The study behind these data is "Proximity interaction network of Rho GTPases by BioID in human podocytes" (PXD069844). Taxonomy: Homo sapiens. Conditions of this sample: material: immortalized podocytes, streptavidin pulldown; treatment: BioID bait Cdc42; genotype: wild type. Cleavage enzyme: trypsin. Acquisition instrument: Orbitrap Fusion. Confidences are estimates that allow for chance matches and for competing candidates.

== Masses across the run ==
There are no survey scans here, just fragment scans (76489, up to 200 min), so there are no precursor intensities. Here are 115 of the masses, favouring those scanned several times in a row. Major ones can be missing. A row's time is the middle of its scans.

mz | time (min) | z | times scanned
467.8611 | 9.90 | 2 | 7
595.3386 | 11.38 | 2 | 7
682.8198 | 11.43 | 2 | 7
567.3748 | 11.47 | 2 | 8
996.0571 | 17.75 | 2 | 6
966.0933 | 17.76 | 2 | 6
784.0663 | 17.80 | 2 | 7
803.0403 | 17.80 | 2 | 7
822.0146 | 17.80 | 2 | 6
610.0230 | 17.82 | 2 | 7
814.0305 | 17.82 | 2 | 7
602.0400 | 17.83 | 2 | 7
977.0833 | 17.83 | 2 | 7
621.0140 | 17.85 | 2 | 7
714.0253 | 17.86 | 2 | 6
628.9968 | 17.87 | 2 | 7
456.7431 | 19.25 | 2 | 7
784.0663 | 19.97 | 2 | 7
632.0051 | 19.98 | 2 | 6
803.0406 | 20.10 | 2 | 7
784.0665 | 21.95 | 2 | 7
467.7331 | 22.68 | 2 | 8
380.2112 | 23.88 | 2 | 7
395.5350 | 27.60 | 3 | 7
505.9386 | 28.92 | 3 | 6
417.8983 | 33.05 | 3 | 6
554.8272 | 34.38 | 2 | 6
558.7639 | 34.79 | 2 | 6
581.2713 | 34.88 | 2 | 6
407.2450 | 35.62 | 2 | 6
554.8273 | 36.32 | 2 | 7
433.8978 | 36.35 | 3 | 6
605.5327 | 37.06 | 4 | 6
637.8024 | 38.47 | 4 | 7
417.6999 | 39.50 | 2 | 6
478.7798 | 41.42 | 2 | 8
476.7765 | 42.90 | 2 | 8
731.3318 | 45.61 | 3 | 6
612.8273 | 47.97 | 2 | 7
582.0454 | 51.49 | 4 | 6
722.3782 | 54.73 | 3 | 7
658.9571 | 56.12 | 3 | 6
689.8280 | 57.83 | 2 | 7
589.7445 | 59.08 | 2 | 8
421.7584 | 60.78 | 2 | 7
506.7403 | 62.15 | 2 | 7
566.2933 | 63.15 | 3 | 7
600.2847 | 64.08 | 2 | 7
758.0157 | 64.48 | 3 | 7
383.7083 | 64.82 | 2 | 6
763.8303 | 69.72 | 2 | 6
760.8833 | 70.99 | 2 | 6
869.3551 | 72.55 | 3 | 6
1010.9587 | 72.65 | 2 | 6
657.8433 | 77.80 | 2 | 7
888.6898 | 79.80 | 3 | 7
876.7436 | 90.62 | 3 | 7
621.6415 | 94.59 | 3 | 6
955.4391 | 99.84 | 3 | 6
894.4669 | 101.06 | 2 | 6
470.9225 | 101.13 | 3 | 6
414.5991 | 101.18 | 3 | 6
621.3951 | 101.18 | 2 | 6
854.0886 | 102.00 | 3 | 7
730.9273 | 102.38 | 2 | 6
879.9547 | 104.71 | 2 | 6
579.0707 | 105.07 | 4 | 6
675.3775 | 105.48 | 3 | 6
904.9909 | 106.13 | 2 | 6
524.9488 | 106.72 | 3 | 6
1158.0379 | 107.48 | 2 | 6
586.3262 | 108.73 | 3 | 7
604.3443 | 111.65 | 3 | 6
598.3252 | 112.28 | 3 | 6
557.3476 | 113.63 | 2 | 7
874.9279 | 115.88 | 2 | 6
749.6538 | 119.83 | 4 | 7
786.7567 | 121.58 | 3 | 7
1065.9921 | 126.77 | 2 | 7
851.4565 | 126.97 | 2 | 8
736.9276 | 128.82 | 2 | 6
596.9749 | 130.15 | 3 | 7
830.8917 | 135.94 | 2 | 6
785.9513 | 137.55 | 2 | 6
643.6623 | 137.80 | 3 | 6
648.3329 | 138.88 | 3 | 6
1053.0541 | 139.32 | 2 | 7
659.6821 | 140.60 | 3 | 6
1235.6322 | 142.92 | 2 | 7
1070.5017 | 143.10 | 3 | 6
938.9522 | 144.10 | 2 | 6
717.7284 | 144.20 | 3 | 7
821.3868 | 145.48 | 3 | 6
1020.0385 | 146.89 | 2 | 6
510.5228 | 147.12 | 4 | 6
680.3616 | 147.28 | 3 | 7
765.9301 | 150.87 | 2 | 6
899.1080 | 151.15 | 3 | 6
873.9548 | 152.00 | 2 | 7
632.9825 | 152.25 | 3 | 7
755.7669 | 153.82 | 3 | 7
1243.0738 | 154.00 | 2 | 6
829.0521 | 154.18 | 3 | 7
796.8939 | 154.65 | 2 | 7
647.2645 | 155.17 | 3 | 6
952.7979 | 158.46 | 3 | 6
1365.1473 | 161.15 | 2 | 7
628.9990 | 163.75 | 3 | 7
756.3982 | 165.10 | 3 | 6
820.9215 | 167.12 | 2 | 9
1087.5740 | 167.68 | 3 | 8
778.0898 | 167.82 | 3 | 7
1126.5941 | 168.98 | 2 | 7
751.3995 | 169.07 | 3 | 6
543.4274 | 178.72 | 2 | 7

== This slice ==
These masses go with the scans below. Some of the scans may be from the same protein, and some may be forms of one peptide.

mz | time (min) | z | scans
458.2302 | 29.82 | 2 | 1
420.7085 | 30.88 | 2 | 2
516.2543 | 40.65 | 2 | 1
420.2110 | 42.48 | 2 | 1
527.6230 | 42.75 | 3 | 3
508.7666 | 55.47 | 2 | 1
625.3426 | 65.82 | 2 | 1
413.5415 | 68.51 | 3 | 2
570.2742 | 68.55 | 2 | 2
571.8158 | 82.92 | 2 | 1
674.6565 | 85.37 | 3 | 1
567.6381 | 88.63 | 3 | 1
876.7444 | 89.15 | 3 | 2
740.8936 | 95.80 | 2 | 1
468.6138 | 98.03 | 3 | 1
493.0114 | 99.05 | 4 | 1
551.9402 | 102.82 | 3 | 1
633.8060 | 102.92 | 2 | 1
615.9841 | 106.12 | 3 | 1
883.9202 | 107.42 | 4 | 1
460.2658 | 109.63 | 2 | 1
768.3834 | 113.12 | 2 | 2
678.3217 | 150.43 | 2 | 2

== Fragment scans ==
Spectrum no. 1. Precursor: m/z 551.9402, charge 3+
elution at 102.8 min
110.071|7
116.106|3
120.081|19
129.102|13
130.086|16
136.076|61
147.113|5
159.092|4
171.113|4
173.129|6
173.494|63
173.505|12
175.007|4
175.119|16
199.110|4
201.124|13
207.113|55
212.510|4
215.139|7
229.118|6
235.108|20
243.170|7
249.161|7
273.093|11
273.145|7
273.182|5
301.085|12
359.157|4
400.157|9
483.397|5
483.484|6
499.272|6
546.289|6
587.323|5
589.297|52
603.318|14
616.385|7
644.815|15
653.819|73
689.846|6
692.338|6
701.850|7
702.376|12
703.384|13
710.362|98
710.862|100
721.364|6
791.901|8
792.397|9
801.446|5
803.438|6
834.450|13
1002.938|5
Candidates: {"AYLEGTC(cm)VEWLRR": "good"}
Protein: HLA class I histocompatibility antigen, C alpha chain (HLA-C, P10321)
Peaks accounted for:
y1+	175.12
y9++	589.30
y10++	653.82
y11++	710.36
y12++	791.90
b2+	235.11
y10-H2O++	644.82
y11-NH3++	701.85
a2+	207.11
int. VE-CO	201.12
int. VE	229.12
Imm-Y	136.08
Imm-W	159.09
y11++ 13C	710.86
y12++ 13C	792.40

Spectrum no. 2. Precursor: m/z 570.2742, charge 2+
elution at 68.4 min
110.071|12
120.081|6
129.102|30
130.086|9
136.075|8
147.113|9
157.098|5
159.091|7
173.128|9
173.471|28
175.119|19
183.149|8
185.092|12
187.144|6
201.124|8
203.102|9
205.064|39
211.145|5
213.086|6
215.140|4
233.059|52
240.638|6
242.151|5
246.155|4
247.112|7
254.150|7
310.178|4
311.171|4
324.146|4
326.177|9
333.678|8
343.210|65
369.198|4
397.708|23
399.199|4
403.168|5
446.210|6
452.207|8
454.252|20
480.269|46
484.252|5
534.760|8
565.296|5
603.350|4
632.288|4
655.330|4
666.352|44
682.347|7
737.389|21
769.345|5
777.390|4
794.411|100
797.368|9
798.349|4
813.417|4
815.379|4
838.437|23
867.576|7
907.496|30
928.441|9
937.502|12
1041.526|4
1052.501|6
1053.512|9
Candidates: {"AC(cm)IGAWHPAR": "firm"}
Protein: Large ribosomal subunit protein uL3 (RPL3, P39023) (or a close relative)
Peaks accounted for:
y1+	175.12
y2+	246.16
y3+	343.21
y4+	480.27
y5+	666.35
y5++	333.68
y6+	737.39
y6++	369.20
y7+	794.41
y7++	397.71
y8+	907.50
y8++	454.25
y9++	534.76
b2+	233.06
b4+	403.17
y7-NH3+	777.39
a2+	205.06
int. IGA	242.15
int. WH	324.15
int. GAWH	452.21
Imm-H	110.07
Imm-W	159.09

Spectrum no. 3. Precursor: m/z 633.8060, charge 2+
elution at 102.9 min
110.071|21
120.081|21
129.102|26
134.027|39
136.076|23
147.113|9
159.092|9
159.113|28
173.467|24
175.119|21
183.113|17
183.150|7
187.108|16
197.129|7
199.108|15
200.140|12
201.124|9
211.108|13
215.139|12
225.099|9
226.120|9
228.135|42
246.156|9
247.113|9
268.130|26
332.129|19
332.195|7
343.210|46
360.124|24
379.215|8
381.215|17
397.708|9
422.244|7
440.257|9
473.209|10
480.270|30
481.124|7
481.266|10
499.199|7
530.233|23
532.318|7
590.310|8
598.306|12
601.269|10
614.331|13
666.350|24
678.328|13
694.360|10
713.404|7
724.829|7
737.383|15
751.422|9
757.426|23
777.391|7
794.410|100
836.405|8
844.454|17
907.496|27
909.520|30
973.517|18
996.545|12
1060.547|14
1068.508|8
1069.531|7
Against scan 2, this peptide measures about 127.06 Da heavier. The peaks in common include scan 2's y2+, y3+, y4+, y5+, y6+, y7+, y7++ and y8+. Moved by the same mass: that scan's b2+ to 360.12 (b3+ here), b4+ to 530.23 (b5+ here).
Candidates: {"(fo)-VAC(cm)IGAWHPAR": "good"}
Protein: Large ribosomal subunit protein uL3 (RPL3, P39023) (or a close relative)
Peaks accounted for:
y1+	175.12
y2+	246.16
y3+	343.21
y4+	480.27
y5+	666.35
y6+	737.38
y7+	794.41
y7++	397.71
y8+	907.50
y9+	1068.51
b2+	199.11
b3+	360.12
b4+	473.21
b5+	530.23
b6+	601.27
a3+	332.13
Imm-H	110.07
Imm-W	159.09

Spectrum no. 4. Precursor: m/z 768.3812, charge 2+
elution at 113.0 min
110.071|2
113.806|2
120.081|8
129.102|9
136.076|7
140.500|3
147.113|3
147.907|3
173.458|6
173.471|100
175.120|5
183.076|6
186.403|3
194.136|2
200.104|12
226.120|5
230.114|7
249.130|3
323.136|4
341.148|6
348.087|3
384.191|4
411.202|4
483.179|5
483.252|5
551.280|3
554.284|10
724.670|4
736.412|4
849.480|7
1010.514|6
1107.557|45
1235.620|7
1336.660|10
Candidates: {"AQTGAPC(cm)LSFDIVR": "firm"}
Protein: Glutamate-rich WD repeat-containing protein 1 (GRWD1, Q9BQ67)
Peaks accounted for:
y1+	175.12
y6+	736.41
y7+	849.48
y8+	1010.51
y9+	1107.56
y9++	554.28
y11+	1235.62
y12+	1336.66
b2+	200.10
b2-NH3+	183.08
b4-NH3+	341.15
b5-H2O+	411.20
int. GAP	226.12
int. QT	230.11
Imm-F	120.08

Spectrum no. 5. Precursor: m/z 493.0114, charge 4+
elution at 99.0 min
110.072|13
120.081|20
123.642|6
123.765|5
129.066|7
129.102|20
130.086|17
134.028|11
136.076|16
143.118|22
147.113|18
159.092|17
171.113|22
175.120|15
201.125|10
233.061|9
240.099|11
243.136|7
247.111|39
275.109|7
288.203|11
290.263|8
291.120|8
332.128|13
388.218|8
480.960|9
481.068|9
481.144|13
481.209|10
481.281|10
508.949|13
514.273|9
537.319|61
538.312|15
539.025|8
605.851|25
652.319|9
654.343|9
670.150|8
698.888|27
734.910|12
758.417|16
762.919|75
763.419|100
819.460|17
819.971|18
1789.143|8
Candidates: {"VAC(cm)IGAWHPARVAFSVAR": "good"}
Protein: Large ribosomal subunit protein uL3 (RPL3, P39023)
Peaks accounted for:
y1+	175.12
y10++	537.32
y11++	605.85
y12++	698.89
y14++	762.92
y14+++	508.95
y15++	819.46
b2+	171.11
b3+	332.13
a2+	143.12
int. GA	129.07
int. AC(cm)	233.06
int. C(cm)I-CO	247.11
int. C(cm)I	275.11
Imm-H	110.07
Imm-F	120.08
Imm-W	159.09
y14++ 13C	763.42

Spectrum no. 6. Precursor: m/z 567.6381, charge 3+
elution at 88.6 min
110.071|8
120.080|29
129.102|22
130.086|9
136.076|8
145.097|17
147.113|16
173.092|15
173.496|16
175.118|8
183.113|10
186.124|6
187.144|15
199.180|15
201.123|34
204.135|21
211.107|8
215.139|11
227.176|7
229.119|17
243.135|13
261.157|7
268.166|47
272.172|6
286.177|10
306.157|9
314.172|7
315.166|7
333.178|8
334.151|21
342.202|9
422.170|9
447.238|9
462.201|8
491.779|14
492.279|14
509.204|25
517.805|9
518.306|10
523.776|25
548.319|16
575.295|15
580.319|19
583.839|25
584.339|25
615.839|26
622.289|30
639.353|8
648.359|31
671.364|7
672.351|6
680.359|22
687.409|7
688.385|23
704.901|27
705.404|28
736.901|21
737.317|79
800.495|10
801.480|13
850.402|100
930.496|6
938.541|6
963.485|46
Candidates: {"EVLEALGEVM(ox)VSRPR": "firm"}
Protein: ATP-binding cassette sub-family F member 1 (ABCF1, Q8NE71)
Peaks accounted for:
y1+	175.12
y2+	272.17
y9++	523.78
y10++	580.32
y11++	615.84
y12++	680.36
y13++	736.90
b2+	229.12
b3+	342.20
y9-CH4SO++	491.78
y10-CH4SO++	548.32
y11-CH4SO++	583.84
y12-CH4SO++	648.36
y13-CH4SO++	704.90
b2-H2O+	211.11
a2+	201.12
y9-CH4SO++ 13C	492.28
y11-CH4SO++ 13C	584.34
y13-CH4SO++ 13C	705.40

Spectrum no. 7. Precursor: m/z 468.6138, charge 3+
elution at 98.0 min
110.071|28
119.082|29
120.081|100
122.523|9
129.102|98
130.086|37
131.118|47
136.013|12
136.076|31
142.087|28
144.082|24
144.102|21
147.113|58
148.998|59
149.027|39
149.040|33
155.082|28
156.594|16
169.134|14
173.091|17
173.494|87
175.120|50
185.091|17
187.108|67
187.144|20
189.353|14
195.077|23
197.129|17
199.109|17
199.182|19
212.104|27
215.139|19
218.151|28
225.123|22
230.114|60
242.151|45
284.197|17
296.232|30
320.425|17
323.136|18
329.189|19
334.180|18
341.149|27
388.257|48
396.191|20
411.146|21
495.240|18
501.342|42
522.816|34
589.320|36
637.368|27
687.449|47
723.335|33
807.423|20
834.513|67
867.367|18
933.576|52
Candidates: {"LQTQVFK(cm)LGLAK": "fair"}
Protein: Small ribosomal subunit protein uS4 (RPS9, P46781), if the peptide is right
Peaks accounted for:
y1+	147.11
y2+	218.15
y4+	388.26
y5+	501.34
y6+	687.45
y7+	834.51
y8+	933.58
b2+	242.15
y1-H2O+	129.10
y1-NH3+	130.09
y11-NH3++	637.37
b2-NH3+	225.12
int. LGL	284.20
Imm-F	120.08

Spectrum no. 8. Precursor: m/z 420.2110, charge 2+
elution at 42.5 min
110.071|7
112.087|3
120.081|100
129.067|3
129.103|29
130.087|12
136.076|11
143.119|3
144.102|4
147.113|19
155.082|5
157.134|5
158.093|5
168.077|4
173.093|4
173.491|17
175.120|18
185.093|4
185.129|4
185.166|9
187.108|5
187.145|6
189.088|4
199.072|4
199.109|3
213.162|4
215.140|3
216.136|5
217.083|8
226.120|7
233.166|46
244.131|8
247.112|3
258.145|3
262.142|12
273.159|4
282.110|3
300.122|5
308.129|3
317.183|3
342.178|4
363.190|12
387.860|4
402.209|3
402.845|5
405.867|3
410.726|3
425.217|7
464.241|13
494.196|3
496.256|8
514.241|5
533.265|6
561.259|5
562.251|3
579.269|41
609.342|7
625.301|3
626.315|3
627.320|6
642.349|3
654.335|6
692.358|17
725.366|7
Candidates: {"FIDTTS(fo)K": "good"}
Protein: Large ribosomal subunit protein uL3 (RPL3, P39023) (or a close relative)
Peaks accounted for:
y1+	147.11
y2+	262.14
y3+	363.19
y4+	464.24
y5+	579.27
y6+	692.36
y1-H2O+	129.10
y1-NH3+	130.09
y2-H2O+	244.13
y5-H2O+	561.26
y5-NH3+	562.25
a2+	233.17
int. DT-CO	189.09
int. DT-H2O	199.07
int. DT	217.08
Imm-F	120.08

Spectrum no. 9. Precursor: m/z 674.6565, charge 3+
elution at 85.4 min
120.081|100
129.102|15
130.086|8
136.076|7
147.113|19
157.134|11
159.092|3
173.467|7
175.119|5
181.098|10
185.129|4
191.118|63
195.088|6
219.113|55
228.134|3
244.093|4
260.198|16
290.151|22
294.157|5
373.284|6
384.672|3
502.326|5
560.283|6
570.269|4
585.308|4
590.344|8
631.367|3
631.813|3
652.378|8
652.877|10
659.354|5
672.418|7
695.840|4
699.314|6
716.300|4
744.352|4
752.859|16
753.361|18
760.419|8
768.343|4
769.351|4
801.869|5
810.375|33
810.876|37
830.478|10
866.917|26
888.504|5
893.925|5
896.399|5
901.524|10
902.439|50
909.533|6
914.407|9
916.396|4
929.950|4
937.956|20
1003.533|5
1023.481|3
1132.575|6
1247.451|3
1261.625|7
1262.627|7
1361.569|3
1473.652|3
Candidates: {"FAALDNEEEDKEEEIIK": "firm"}
Protein: ATP-binding cassette sub-family F member 1 (ABCF1, Q8NE71)
Peaks accounted for:
y1+	147.11
y2+	260.20
y3+	373.28
y4+	502.33
y5+	631.37
y6+	760.42
y7+	888.50
y8+	1003.53
y9+	1132.58
y10+	1261.63
y11++	695.84
y12++	752.86
y13++	810.38
y14++	866.92
y15++	902.44
y16++	937.96
b2+	219.11
b3+	290.15
y1-H2O+	129.10
y1-NH3+	130.09
y12-NH3++	744.35
y13-NH3++	801.87
y15-NH3++	893.93
a2+	191.12
int. AL-CO	157.13
int. AL	185.13
int. NE	244.09
Imm-F	120.08
y12++ 13C	753.36
y13++ 13C	810.88
y10+ 13C	1262.63

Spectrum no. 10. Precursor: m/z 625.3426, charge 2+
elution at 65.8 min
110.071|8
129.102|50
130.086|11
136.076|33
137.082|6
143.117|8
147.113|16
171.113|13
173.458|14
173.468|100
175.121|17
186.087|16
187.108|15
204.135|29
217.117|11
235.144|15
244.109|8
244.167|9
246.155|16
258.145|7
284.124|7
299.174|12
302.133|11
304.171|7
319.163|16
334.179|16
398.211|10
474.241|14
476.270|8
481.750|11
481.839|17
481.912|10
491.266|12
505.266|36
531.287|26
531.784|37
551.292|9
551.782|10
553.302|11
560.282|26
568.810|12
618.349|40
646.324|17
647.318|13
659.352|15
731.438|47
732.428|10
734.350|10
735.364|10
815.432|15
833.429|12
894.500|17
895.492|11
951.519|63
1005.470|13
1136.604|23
Candidates: {"IGQGYLIK(cm)DGK": "fair"}
Protein: Large ribosomal subunit protein uL3 (RPL3, P39023), if the peptide is right
Peaks accounted for:
y1+	147.11
y2+	204.14
y3+	319.16
y4+	505.27
y5+	618.35
y6+	731.44
y7+	894.50
y8+	951.52
y8++	476.27
y10+	1136.60
y10++	568.81
b2+	171.11
b3+	299.17
y1-H2O+	129.10
y1-NH3+	130.09
y2-NH3+	187.11
y3-NH3+	302.13
y9-H2O++	531.29
y9-NH3++	531.78
y10-NH3++	560.28
a2+	143.12
int. GQ	186.09
int. GYL	334.18
Imm-Y	136.08

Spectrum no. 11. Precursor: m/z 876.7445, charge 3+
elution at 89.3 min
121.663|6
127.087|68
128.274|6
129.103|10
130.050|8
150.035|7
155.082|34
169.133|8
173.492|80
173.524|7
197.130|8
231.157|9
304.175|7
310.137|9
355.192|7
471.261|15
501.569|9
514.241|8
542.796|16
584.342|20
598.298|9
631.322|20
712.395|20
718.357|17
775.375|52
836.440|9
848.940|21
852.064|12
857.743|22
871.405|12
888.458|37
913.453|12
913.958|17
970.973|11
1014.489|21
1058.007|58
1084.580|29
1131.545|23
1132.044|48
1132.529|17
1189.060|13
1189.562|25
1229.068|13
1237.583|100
Candidates: not identified

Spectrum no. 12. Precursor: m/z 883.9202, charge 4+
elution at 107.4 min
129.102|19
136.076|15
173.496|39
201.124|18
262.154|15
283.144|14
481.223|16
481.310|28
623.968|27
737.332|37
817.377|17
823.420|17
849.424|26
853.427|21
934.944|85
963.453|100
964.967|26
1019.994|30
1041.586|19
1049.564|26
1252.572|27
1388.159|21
Candidates: {"KISENSYSLDDLEIGPGQLSSSTFDSEKNESR": "tentative"}
Protein: LIM domain and actin-binding protein 1 (LIMA1, Q9UHB6), if the peptide is right
Peaks accounted for:
y2+	262.15
y7+	849.42
y13++	737.33
y17++	934.94
y18++	963.45
y19++	1019.99
b11+	1252.57
b18-H2O++	964.97
int. IS	201.12
int. PGQ	283.14
Imm-Y	136.08

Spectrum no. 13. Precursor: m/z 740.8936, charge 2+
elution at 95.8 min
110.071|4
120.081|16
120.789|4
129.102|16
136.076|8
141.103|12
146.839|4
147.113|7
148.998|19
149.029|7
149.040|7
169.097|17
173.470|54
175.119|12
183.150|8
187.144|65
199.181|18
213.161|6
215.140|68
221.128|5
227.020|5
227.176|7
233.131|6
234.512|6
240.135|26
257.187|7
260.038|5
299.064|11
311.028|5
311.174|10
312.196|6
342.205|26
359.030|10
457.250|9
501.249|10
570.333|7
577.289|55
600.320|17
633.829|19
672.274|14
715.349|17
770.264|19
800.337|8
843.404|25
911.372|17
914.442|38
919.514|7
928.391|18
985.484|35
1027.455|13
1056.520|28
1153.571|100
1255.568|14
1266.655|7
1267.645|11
Candidates: {"TILPAAAQDVYYR": "firm"}
Protein: Dolichyl-diphosphooligosaccharide--protein glycosyltransferase subunit 1 (RPN1, P04843)
Peaks accounted for:
y1+	175.12
y3+	501.25
y4+	600.32
y5+	715.35
y6+	843.40
y7+	914.44
y8+	985.48
y9+	1056.52
y10+	1153.57
y10++	577.29
y11+	1266.66
y11++	633.83
b2+	215.14
a2+	187.14
int. PA-CO	141.10
int. PA	169.10
int. IL-CO	199.18
int. IL	227.18
int. PAA	240.14
int. PAAA	311.17
Imm-Y	136.08

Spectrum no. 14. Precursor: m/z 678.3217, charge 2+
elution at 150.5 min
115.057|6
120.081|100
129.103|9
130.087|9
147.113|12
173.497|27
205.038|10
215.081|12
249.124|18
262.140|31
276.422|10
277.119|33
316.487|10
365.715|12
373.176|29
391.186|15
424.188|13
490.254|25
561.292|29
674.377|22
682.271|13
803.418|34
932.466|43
Candidates: {"(fo)-TFFEELAVEDK": "good"}
Protein: ATP-binding cassette sub-family F member 1 (ABCF1, Q8NE71)
Peaks accounted for:
y1+	147.11
y2+	262.14
y3+	391.19
y4+	490.25
y5+	561.29
y6+	674.38
y7+	803.42
y8+	932.47
b2+	277.12
b3+	424.19
b5+	682.27
y1-H2O+	129.10
y1-NH3+	130.09
y3-H2O+	373.18
a2+	249.12
Imm-F	120.08

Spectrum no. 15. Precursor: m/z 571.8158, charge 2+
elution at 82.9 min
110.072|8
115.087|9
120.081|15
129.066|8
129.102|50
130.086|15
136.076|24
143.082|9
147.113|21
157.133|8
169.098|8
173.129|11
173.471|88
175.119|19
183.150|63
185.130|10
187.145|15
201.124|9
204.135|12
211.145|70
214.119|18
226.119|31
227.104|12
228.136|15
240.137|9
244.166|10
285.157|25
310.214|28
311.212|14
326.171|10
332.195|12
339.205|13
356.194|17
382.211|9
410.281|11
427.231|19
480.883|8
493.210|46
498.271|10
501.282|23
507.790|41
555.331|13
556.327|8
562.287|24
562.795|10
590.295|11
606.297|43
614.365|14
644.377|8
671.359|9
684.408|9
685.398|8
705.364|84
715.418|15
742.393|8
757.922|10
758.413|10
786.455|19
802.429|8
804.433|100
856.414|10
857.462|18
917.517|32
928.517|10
Candidates: {"GAPLVVIC(cm)QGK": "firm"}
Protein: Isoform LCRMP-4 of Dihydropyrimidinase-related protein 3 (DPYSL3, Q14195-2) (or a close relative)
Peaks accounted for:
y1+	147.11
y2+	204.14
y3+	332.20
y4+	493.21
y5+	606.30
y6+	705.36
y7+	804.43
y8+	917.52
y9++	507.79
b2+	129.07
b3+	226.12
b4+	339.21
y1-H2O+	129.10
y1-NH3+	130.09
a4+	311.21
int. PLV	310.21

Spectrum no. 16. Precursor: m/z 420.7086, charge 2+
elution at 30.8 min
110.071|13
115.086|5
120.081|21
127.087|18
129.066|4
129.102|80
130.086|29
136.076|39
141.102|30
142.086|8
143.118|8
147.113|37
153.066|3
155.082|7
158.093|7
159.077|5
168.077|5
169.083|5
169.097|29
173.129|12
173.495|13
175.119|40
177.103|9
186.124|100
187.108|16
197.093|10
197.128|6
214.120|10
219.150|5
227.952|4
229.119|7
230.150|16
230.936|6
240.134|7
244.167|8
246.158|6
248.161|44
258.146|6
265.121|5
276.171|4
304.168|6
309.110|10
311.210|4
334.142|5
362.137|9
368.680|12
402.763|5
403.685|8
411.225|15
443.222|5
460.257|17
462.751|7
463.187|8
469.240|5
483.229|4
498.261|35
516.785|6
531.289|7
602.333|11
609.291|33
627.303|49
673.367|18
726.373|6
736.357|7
Candidates: {"NVESYTK": "firm"}
Protein: Dolichyl-diphosphooligosaccharide--protein glycosyltransferase subunit 1 (RPN1, P04843)
Peaks accounted for:
y1+	147.11
y2+	248.16
y3+	411.23
y4+	498.26
y5+	627.30
y6+	726.37
b2+	214.12
y1-H2O+	129.10
y1-NH3+	130.09
y2-H2O+	230.15
y5-H2O+	609.29
b2-NH3+	197.09
a2+	186.12
int. VE	229.12
int. YT	265.12
Imm-Y	136.08

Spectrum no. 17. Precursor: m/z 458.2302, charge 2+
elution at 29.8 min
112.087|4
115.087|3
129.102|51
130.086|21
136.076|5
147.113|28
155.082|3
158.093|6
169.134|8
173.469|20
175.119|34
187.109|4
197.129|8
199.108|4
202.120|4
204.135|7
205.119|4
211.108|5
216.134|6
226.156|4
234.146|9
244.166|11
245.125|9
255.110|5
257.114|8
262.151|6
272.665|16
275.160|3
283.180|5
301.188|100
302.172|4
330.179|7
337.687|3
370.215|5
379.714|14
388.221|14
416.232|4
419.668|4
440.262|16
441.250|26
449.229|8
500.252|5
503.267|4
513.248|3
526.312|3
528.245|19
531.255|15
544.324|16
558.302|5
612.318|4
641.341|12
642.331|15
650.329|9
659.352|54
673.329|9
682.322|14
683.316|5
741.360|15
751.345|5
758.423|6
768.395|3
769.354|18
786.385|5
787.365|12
Candidates: {"(fo)-EVDRPGSK": "good"}
Protein: Large ribosomal subunit protein uL3 (RPL3, P39023)
Peaks accounted for:
y1+	147.11
y2+	234.15
y4+	388.22
y5+	544.32
y5++	272.67
y6+	659.35
y6++	330.18
y7+	758.42
y7++	379.71
b2+	257.11
b4+	528.25
b6+	682.32
b7+	769.35
y1-H2O+	129.10
y1-NH3+	130.09
y2-H2O+	216.13
y4-H2O+	370.22
y5-H2O+	526.31
y6-H2O+	641.34
y6-NH3+	642.33
b7-H2O+	751.35
a4+	500.25
a7+	741.36
parent-H2O++	449.23
Imm-R-NH3	112.09

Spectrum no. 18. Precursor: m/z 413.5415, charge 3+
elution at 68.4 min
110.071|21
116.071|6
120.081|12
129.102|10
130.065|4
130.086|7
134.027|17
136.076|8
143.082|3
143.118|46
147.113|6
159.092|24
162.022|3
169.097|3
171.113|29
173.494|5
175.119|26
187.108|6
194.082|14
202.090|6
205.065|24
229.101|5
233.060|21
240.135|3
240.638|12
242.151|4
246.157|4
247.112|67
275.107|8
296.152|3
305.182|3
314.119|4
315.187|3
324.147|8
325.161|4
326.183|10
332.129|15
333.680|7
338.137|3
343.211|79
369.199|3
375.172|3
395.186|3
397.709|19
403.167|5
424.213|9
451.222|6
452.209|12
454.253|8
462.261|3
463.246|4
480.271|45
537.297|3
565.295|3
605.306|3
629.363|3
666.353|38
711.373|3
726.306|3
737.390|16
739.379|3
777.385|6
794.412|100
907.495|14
Compared with scan 3, the neutral mass is about 27.99 Da lighter. Shared peaks include scan 3's y2+, y3+, y4+, y5+, y6+, y7+, y7++ and y8+. Shifted by that mass: that scan's b2+ to 171.11, b3+ to 332.13.
Candidates: {"VAC(cm)IGAWHPAR": "firm"}
Protein: Large ribosomal subunit protein uL3 (RPL3, P39023) (or a close relative)
Peaks accounted for:
y1+	175.12
y2+	246.16
y3+	343.21
y4+	480.27
y4++	240.64
y5+	666.35
y5++	333.68
y6+	737.39
y6++	369.20
y7+	794.41
y7++	397.71
y8+	907.50
y8++	454.25
b2+	171.11
b3+	332.13
y3-NH3+	326.18
y4-H2O+	462.26
y4-NH3+	463.25
y7-NH3+	777.39
b3-H2O+	314.12
a2+	143.12
int. PA	169.10
int. AC(cm)-CO	205.07
int. AC(cm)	233.06
int. IGA	242.15
int. C(cm)I-CO	247.11
int. C(cm)I	275.11
int. WH-CO	296.15
int. WH	324.15
int. AWH	395.19
int. AC(cm)IG	403.17
int. GAWH	452.21
Imm-H	110.07
Imm-W	159.09

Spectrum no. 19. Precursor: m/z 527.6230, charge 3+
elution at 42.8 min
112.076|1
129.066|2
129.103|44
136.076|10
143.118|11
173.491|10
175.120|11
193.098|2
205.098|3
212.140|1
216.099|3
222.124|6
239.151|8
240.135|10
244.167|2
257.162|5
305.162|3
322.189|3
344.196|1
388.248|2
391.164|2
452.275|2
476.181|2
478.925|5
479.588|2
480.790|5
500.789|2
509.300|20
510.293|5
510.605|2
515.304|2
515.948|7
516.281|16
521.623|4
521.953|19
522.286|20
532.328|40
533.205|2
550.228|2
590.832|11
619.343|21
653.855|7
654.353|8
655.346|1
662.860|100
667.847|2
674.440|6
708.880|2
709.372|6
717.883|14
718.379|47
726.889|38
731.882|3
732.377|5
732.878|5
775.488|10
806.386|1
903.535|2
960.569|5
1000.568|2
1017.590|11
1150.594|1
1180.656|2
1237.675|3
Candidates: not identified

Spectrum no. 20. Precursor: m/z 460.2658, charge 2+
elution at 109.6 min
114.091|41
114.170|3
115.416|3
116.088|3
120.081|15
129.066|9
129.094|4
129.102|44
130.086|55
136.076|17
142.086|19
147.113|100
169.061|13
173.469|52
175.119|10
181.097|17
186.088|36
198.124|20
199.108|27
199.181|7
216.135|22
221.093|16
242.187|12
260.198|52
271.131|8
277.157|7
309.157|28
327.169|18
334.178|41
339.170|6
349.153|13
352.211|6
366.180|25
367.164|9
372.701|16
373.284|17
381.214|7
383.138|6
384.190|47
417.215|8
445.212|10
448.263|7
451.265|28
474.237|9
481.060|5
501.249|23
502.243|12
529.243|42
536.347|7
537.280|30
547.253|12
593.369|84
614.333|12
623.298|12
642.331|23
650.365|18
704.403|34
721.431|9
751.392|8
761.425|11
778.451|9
Candidates: {"(fo)-IGQGYLIK": "good"}
Protein: Large ribosomal subunit protein uL3 (RPL3, P39023)
Peaks accounted for:
y1+	147.11
y2+	260.20
y3+	373.28
y4+	536.35
y5+	593.37
y6+	721.43
y7+	778.45
b1+	142.09
b2+	199.11
b3+	327.17
b4+	384.19
b5+	547.25
y1-H2O+	129.10
y1-NH3+	130.09
y2-H2O+	242.19
y6-NH3+	704.40
y7-NH3+	761.43
y7-NH3++	381.21
b2-H2O+	181.10
b3-H2O+	309.16
b4-H2O+	366.18
b4-NH3+	367.16
b5-H2O+	529.24
b6-H2O+	642.33
a1+	114.09
parent-H2O++	451.27
int. GQ	186.09
int. GY	221.09
int. YL	277.16
int. GYL	334.18
int. QGY	349.15
Imm-Y	136.08

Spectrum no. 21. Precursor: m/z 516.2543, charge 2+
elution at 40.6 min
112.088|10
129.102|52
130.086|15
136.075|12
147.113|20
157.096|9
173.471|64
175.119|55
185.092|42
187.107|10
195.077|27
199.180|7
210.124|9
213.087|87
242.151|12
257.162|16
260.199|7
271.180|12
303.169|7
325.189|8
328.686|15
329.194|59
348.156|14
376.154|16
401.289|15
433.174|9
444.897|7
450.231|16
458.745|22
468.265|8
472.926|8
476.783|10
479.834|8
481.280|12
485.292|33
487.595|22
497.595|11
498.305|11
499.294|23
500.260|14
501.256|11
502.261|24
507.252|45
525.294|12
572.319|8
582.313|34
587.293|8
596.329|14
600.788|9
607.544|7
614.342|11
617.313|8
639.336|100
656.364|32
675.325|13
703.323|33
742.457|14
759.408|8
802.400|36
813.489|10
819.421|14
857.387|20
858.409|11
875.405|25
Candidates: {"(fo)-SPYGGGRPGR": "fair", "S(fo)PYGGGRPGR": "speculative"}
Protein: Small ribosomal subunit protein uS4 (RPS9, P46781)
Peaks accounted for, assuming the first:
y1+	175.12
y3+	329.19
y4+	485.29
y7+	656.36
y7++	328.69
y8+	819.42
y9++	458.75
b2+	213.09
b3+	376.15
b4+	433.17
b7+	703.32
b9+	857.39
y4-NH3+	468.27
y5-NH3+	525.29
y6-NH3+	582.31
y7-NH3+	639.34
y8-NH3+	802.40
y9-NH3++	450.23
b2-H2O+	195.08
a2+	185.09
a3+	348.16
a7+	675.33
parent-H2O++	507.25
Imm-R-NH3	112.09
Imm-Y	136.08

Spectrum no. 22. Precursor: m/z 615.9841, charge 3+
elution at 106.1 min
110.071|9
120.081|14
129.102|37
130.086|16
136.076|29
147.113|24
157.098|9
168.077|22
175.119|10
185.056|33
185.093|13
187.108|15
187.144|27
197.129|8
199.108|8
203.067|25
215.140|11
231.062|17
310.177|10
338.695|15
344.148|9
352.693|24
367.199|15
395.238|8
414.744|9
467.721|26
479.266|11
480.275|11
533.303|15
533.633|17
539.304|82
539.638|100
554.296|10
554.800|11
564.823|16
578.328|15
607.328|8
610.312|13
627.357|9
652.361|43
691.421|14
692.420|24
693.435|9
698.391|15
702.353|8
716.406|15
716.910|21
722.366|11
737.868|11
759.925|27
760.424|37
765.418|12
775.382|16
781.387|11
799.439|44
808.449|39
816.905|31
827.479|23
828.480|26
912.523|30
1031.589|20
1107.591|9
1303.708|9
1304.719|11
Candidates: no peptide assigned

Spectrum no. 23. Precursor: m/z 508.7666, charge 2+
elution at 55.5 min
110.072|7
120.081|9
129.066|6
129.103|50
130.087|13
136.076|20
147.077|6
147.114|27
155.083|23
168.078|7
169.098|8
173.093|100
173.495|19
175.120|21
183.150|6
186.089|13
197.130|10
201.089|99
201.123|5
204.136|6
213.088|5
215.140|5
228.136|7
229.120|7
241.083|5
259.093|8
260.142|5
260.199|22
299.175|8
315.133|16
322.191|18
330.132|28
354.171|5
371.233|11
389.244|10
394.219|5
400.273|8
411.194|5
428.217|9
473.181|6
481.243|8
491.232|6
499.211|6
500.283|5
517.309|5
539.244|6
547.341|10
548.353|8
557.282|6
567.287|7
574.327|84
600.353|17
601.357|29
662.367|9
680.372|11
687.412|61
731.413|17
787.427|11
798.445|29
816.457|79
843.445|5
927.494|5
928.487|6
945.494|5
Candidates: {"AEELGQELK": "firm"}
Protein: Nuclear mitotic apparatus protein 1 (NUMA1, Q14980)
Peaks accounted for:
y1+	147.11
y2+	260.20
y3+	389.24
y4+	517.31
y5+	574.33
y6+	687.41
y7+	816.46
y8+	945.49
b2+	201.09
b3+	330.13
y1-H2O+	129.10
y1-NH3+	130.09
y3-H2O+	371.23
y4-NH3+	500.28
y7-H2O+	798.45
y8-H2O+	927.49
y8-NH3+	928.49
a2+	173.09
int. GQ	186.09
int. EE-H2O	241.08
int. EE	259.09
int. LGQ	299.18
int. GQE	315.13
int. ELGQ	428.22

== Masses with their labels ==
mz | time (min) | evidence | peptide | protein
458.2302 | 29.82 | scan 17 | (fo)-EVDRPGSK | RPL3
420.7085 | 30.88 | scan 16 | NVESYTK | RPN1
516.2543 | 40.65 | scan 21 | (fo)-SPYGGGRPGR (site uncertain) | RPS9
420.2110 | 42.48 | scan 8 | FIDTTS(fo)K | RPL3 (or a close relative)
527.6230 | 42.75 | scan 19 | unknown | -
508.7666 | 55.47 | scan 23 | AEELGQELK | NUMA1
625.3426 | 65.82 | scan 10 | IGQGYLIK(cm)DGK (uncertain) | RPL3, if the peptide is right
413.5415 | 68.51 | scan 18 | VAC(cm)IGAWHPAR | RPL3 (or a close relative)
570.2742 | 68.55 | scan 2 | AC(cm)IGAWHPAR | RPL3 (or a close relative)
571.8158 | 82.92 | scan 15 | GAPLVVIC(cm)QGK | DPYSL3 (or a close relative)
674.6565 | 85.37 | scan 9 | FAALDNEEEDKEEEIIK | ABCF1
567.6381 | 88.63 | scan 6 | EVLEALGEVM(ox)VSRPR | ABCF1
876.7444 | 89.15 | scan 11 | unknown | -
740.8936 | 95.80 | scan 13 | TILPAAAQDVYYR | RPN1
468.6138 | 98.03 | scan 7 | LQTQVFK(cm)LGLAK (uncertain) | RPS9, if the peptide is right
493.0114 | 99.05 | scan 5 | VAC(cm)IGAWHPARVAFSVAR | RPL3
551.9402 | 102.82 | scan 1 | AYLEGTC(cm)VEWLRR | HLA-C
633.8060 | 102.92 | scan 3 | (fo)-VAC(cm)IGAWHPAR | RPL3 (or a close relative)
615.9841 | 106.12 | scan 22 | unknown | -
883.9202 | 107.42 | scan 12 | KISENSYSLDDLEIGPGQLSSSTFDSEKNESR (uncertain) | LIMA1, if the peptide is right
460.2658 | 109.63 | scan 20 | (fo)-IGQGYLIK | RPL3
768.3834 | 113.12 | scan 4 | AQTGAPC(cm)LSFDIVR | GRWD1
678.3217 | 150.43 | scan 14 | (fo)-TFFEELAVEDK | ABCF1

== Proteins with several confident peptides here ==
- Scans 2, 3, 5, 8, 17, 18 and 20: 6 peptides of Large ribosomal subunit protein uL3 (RPL3, P39023). These scans cover residues 59-66, 251-268, 287-294 and 367-373 of its 403 residues. 3 of the peptides could also come from a close relative. Scan 10 may belong here too.
- Scans 6, 9 and 14: 3 peptides of ATP-binding cassette sub-family F member 1 (ABCF1, Q8NE71). These scans cover residues 40-50, 193-209 and 830-844 of its 845 residues.
- Scans 13 and 16: 2 peptides of Dolichyl-diphosphooligosaccharide--protein glycosyltransferase subunit 1 (RPN1, P04843). These scans cover residues 181-187 and 282-294 of its 607 residues.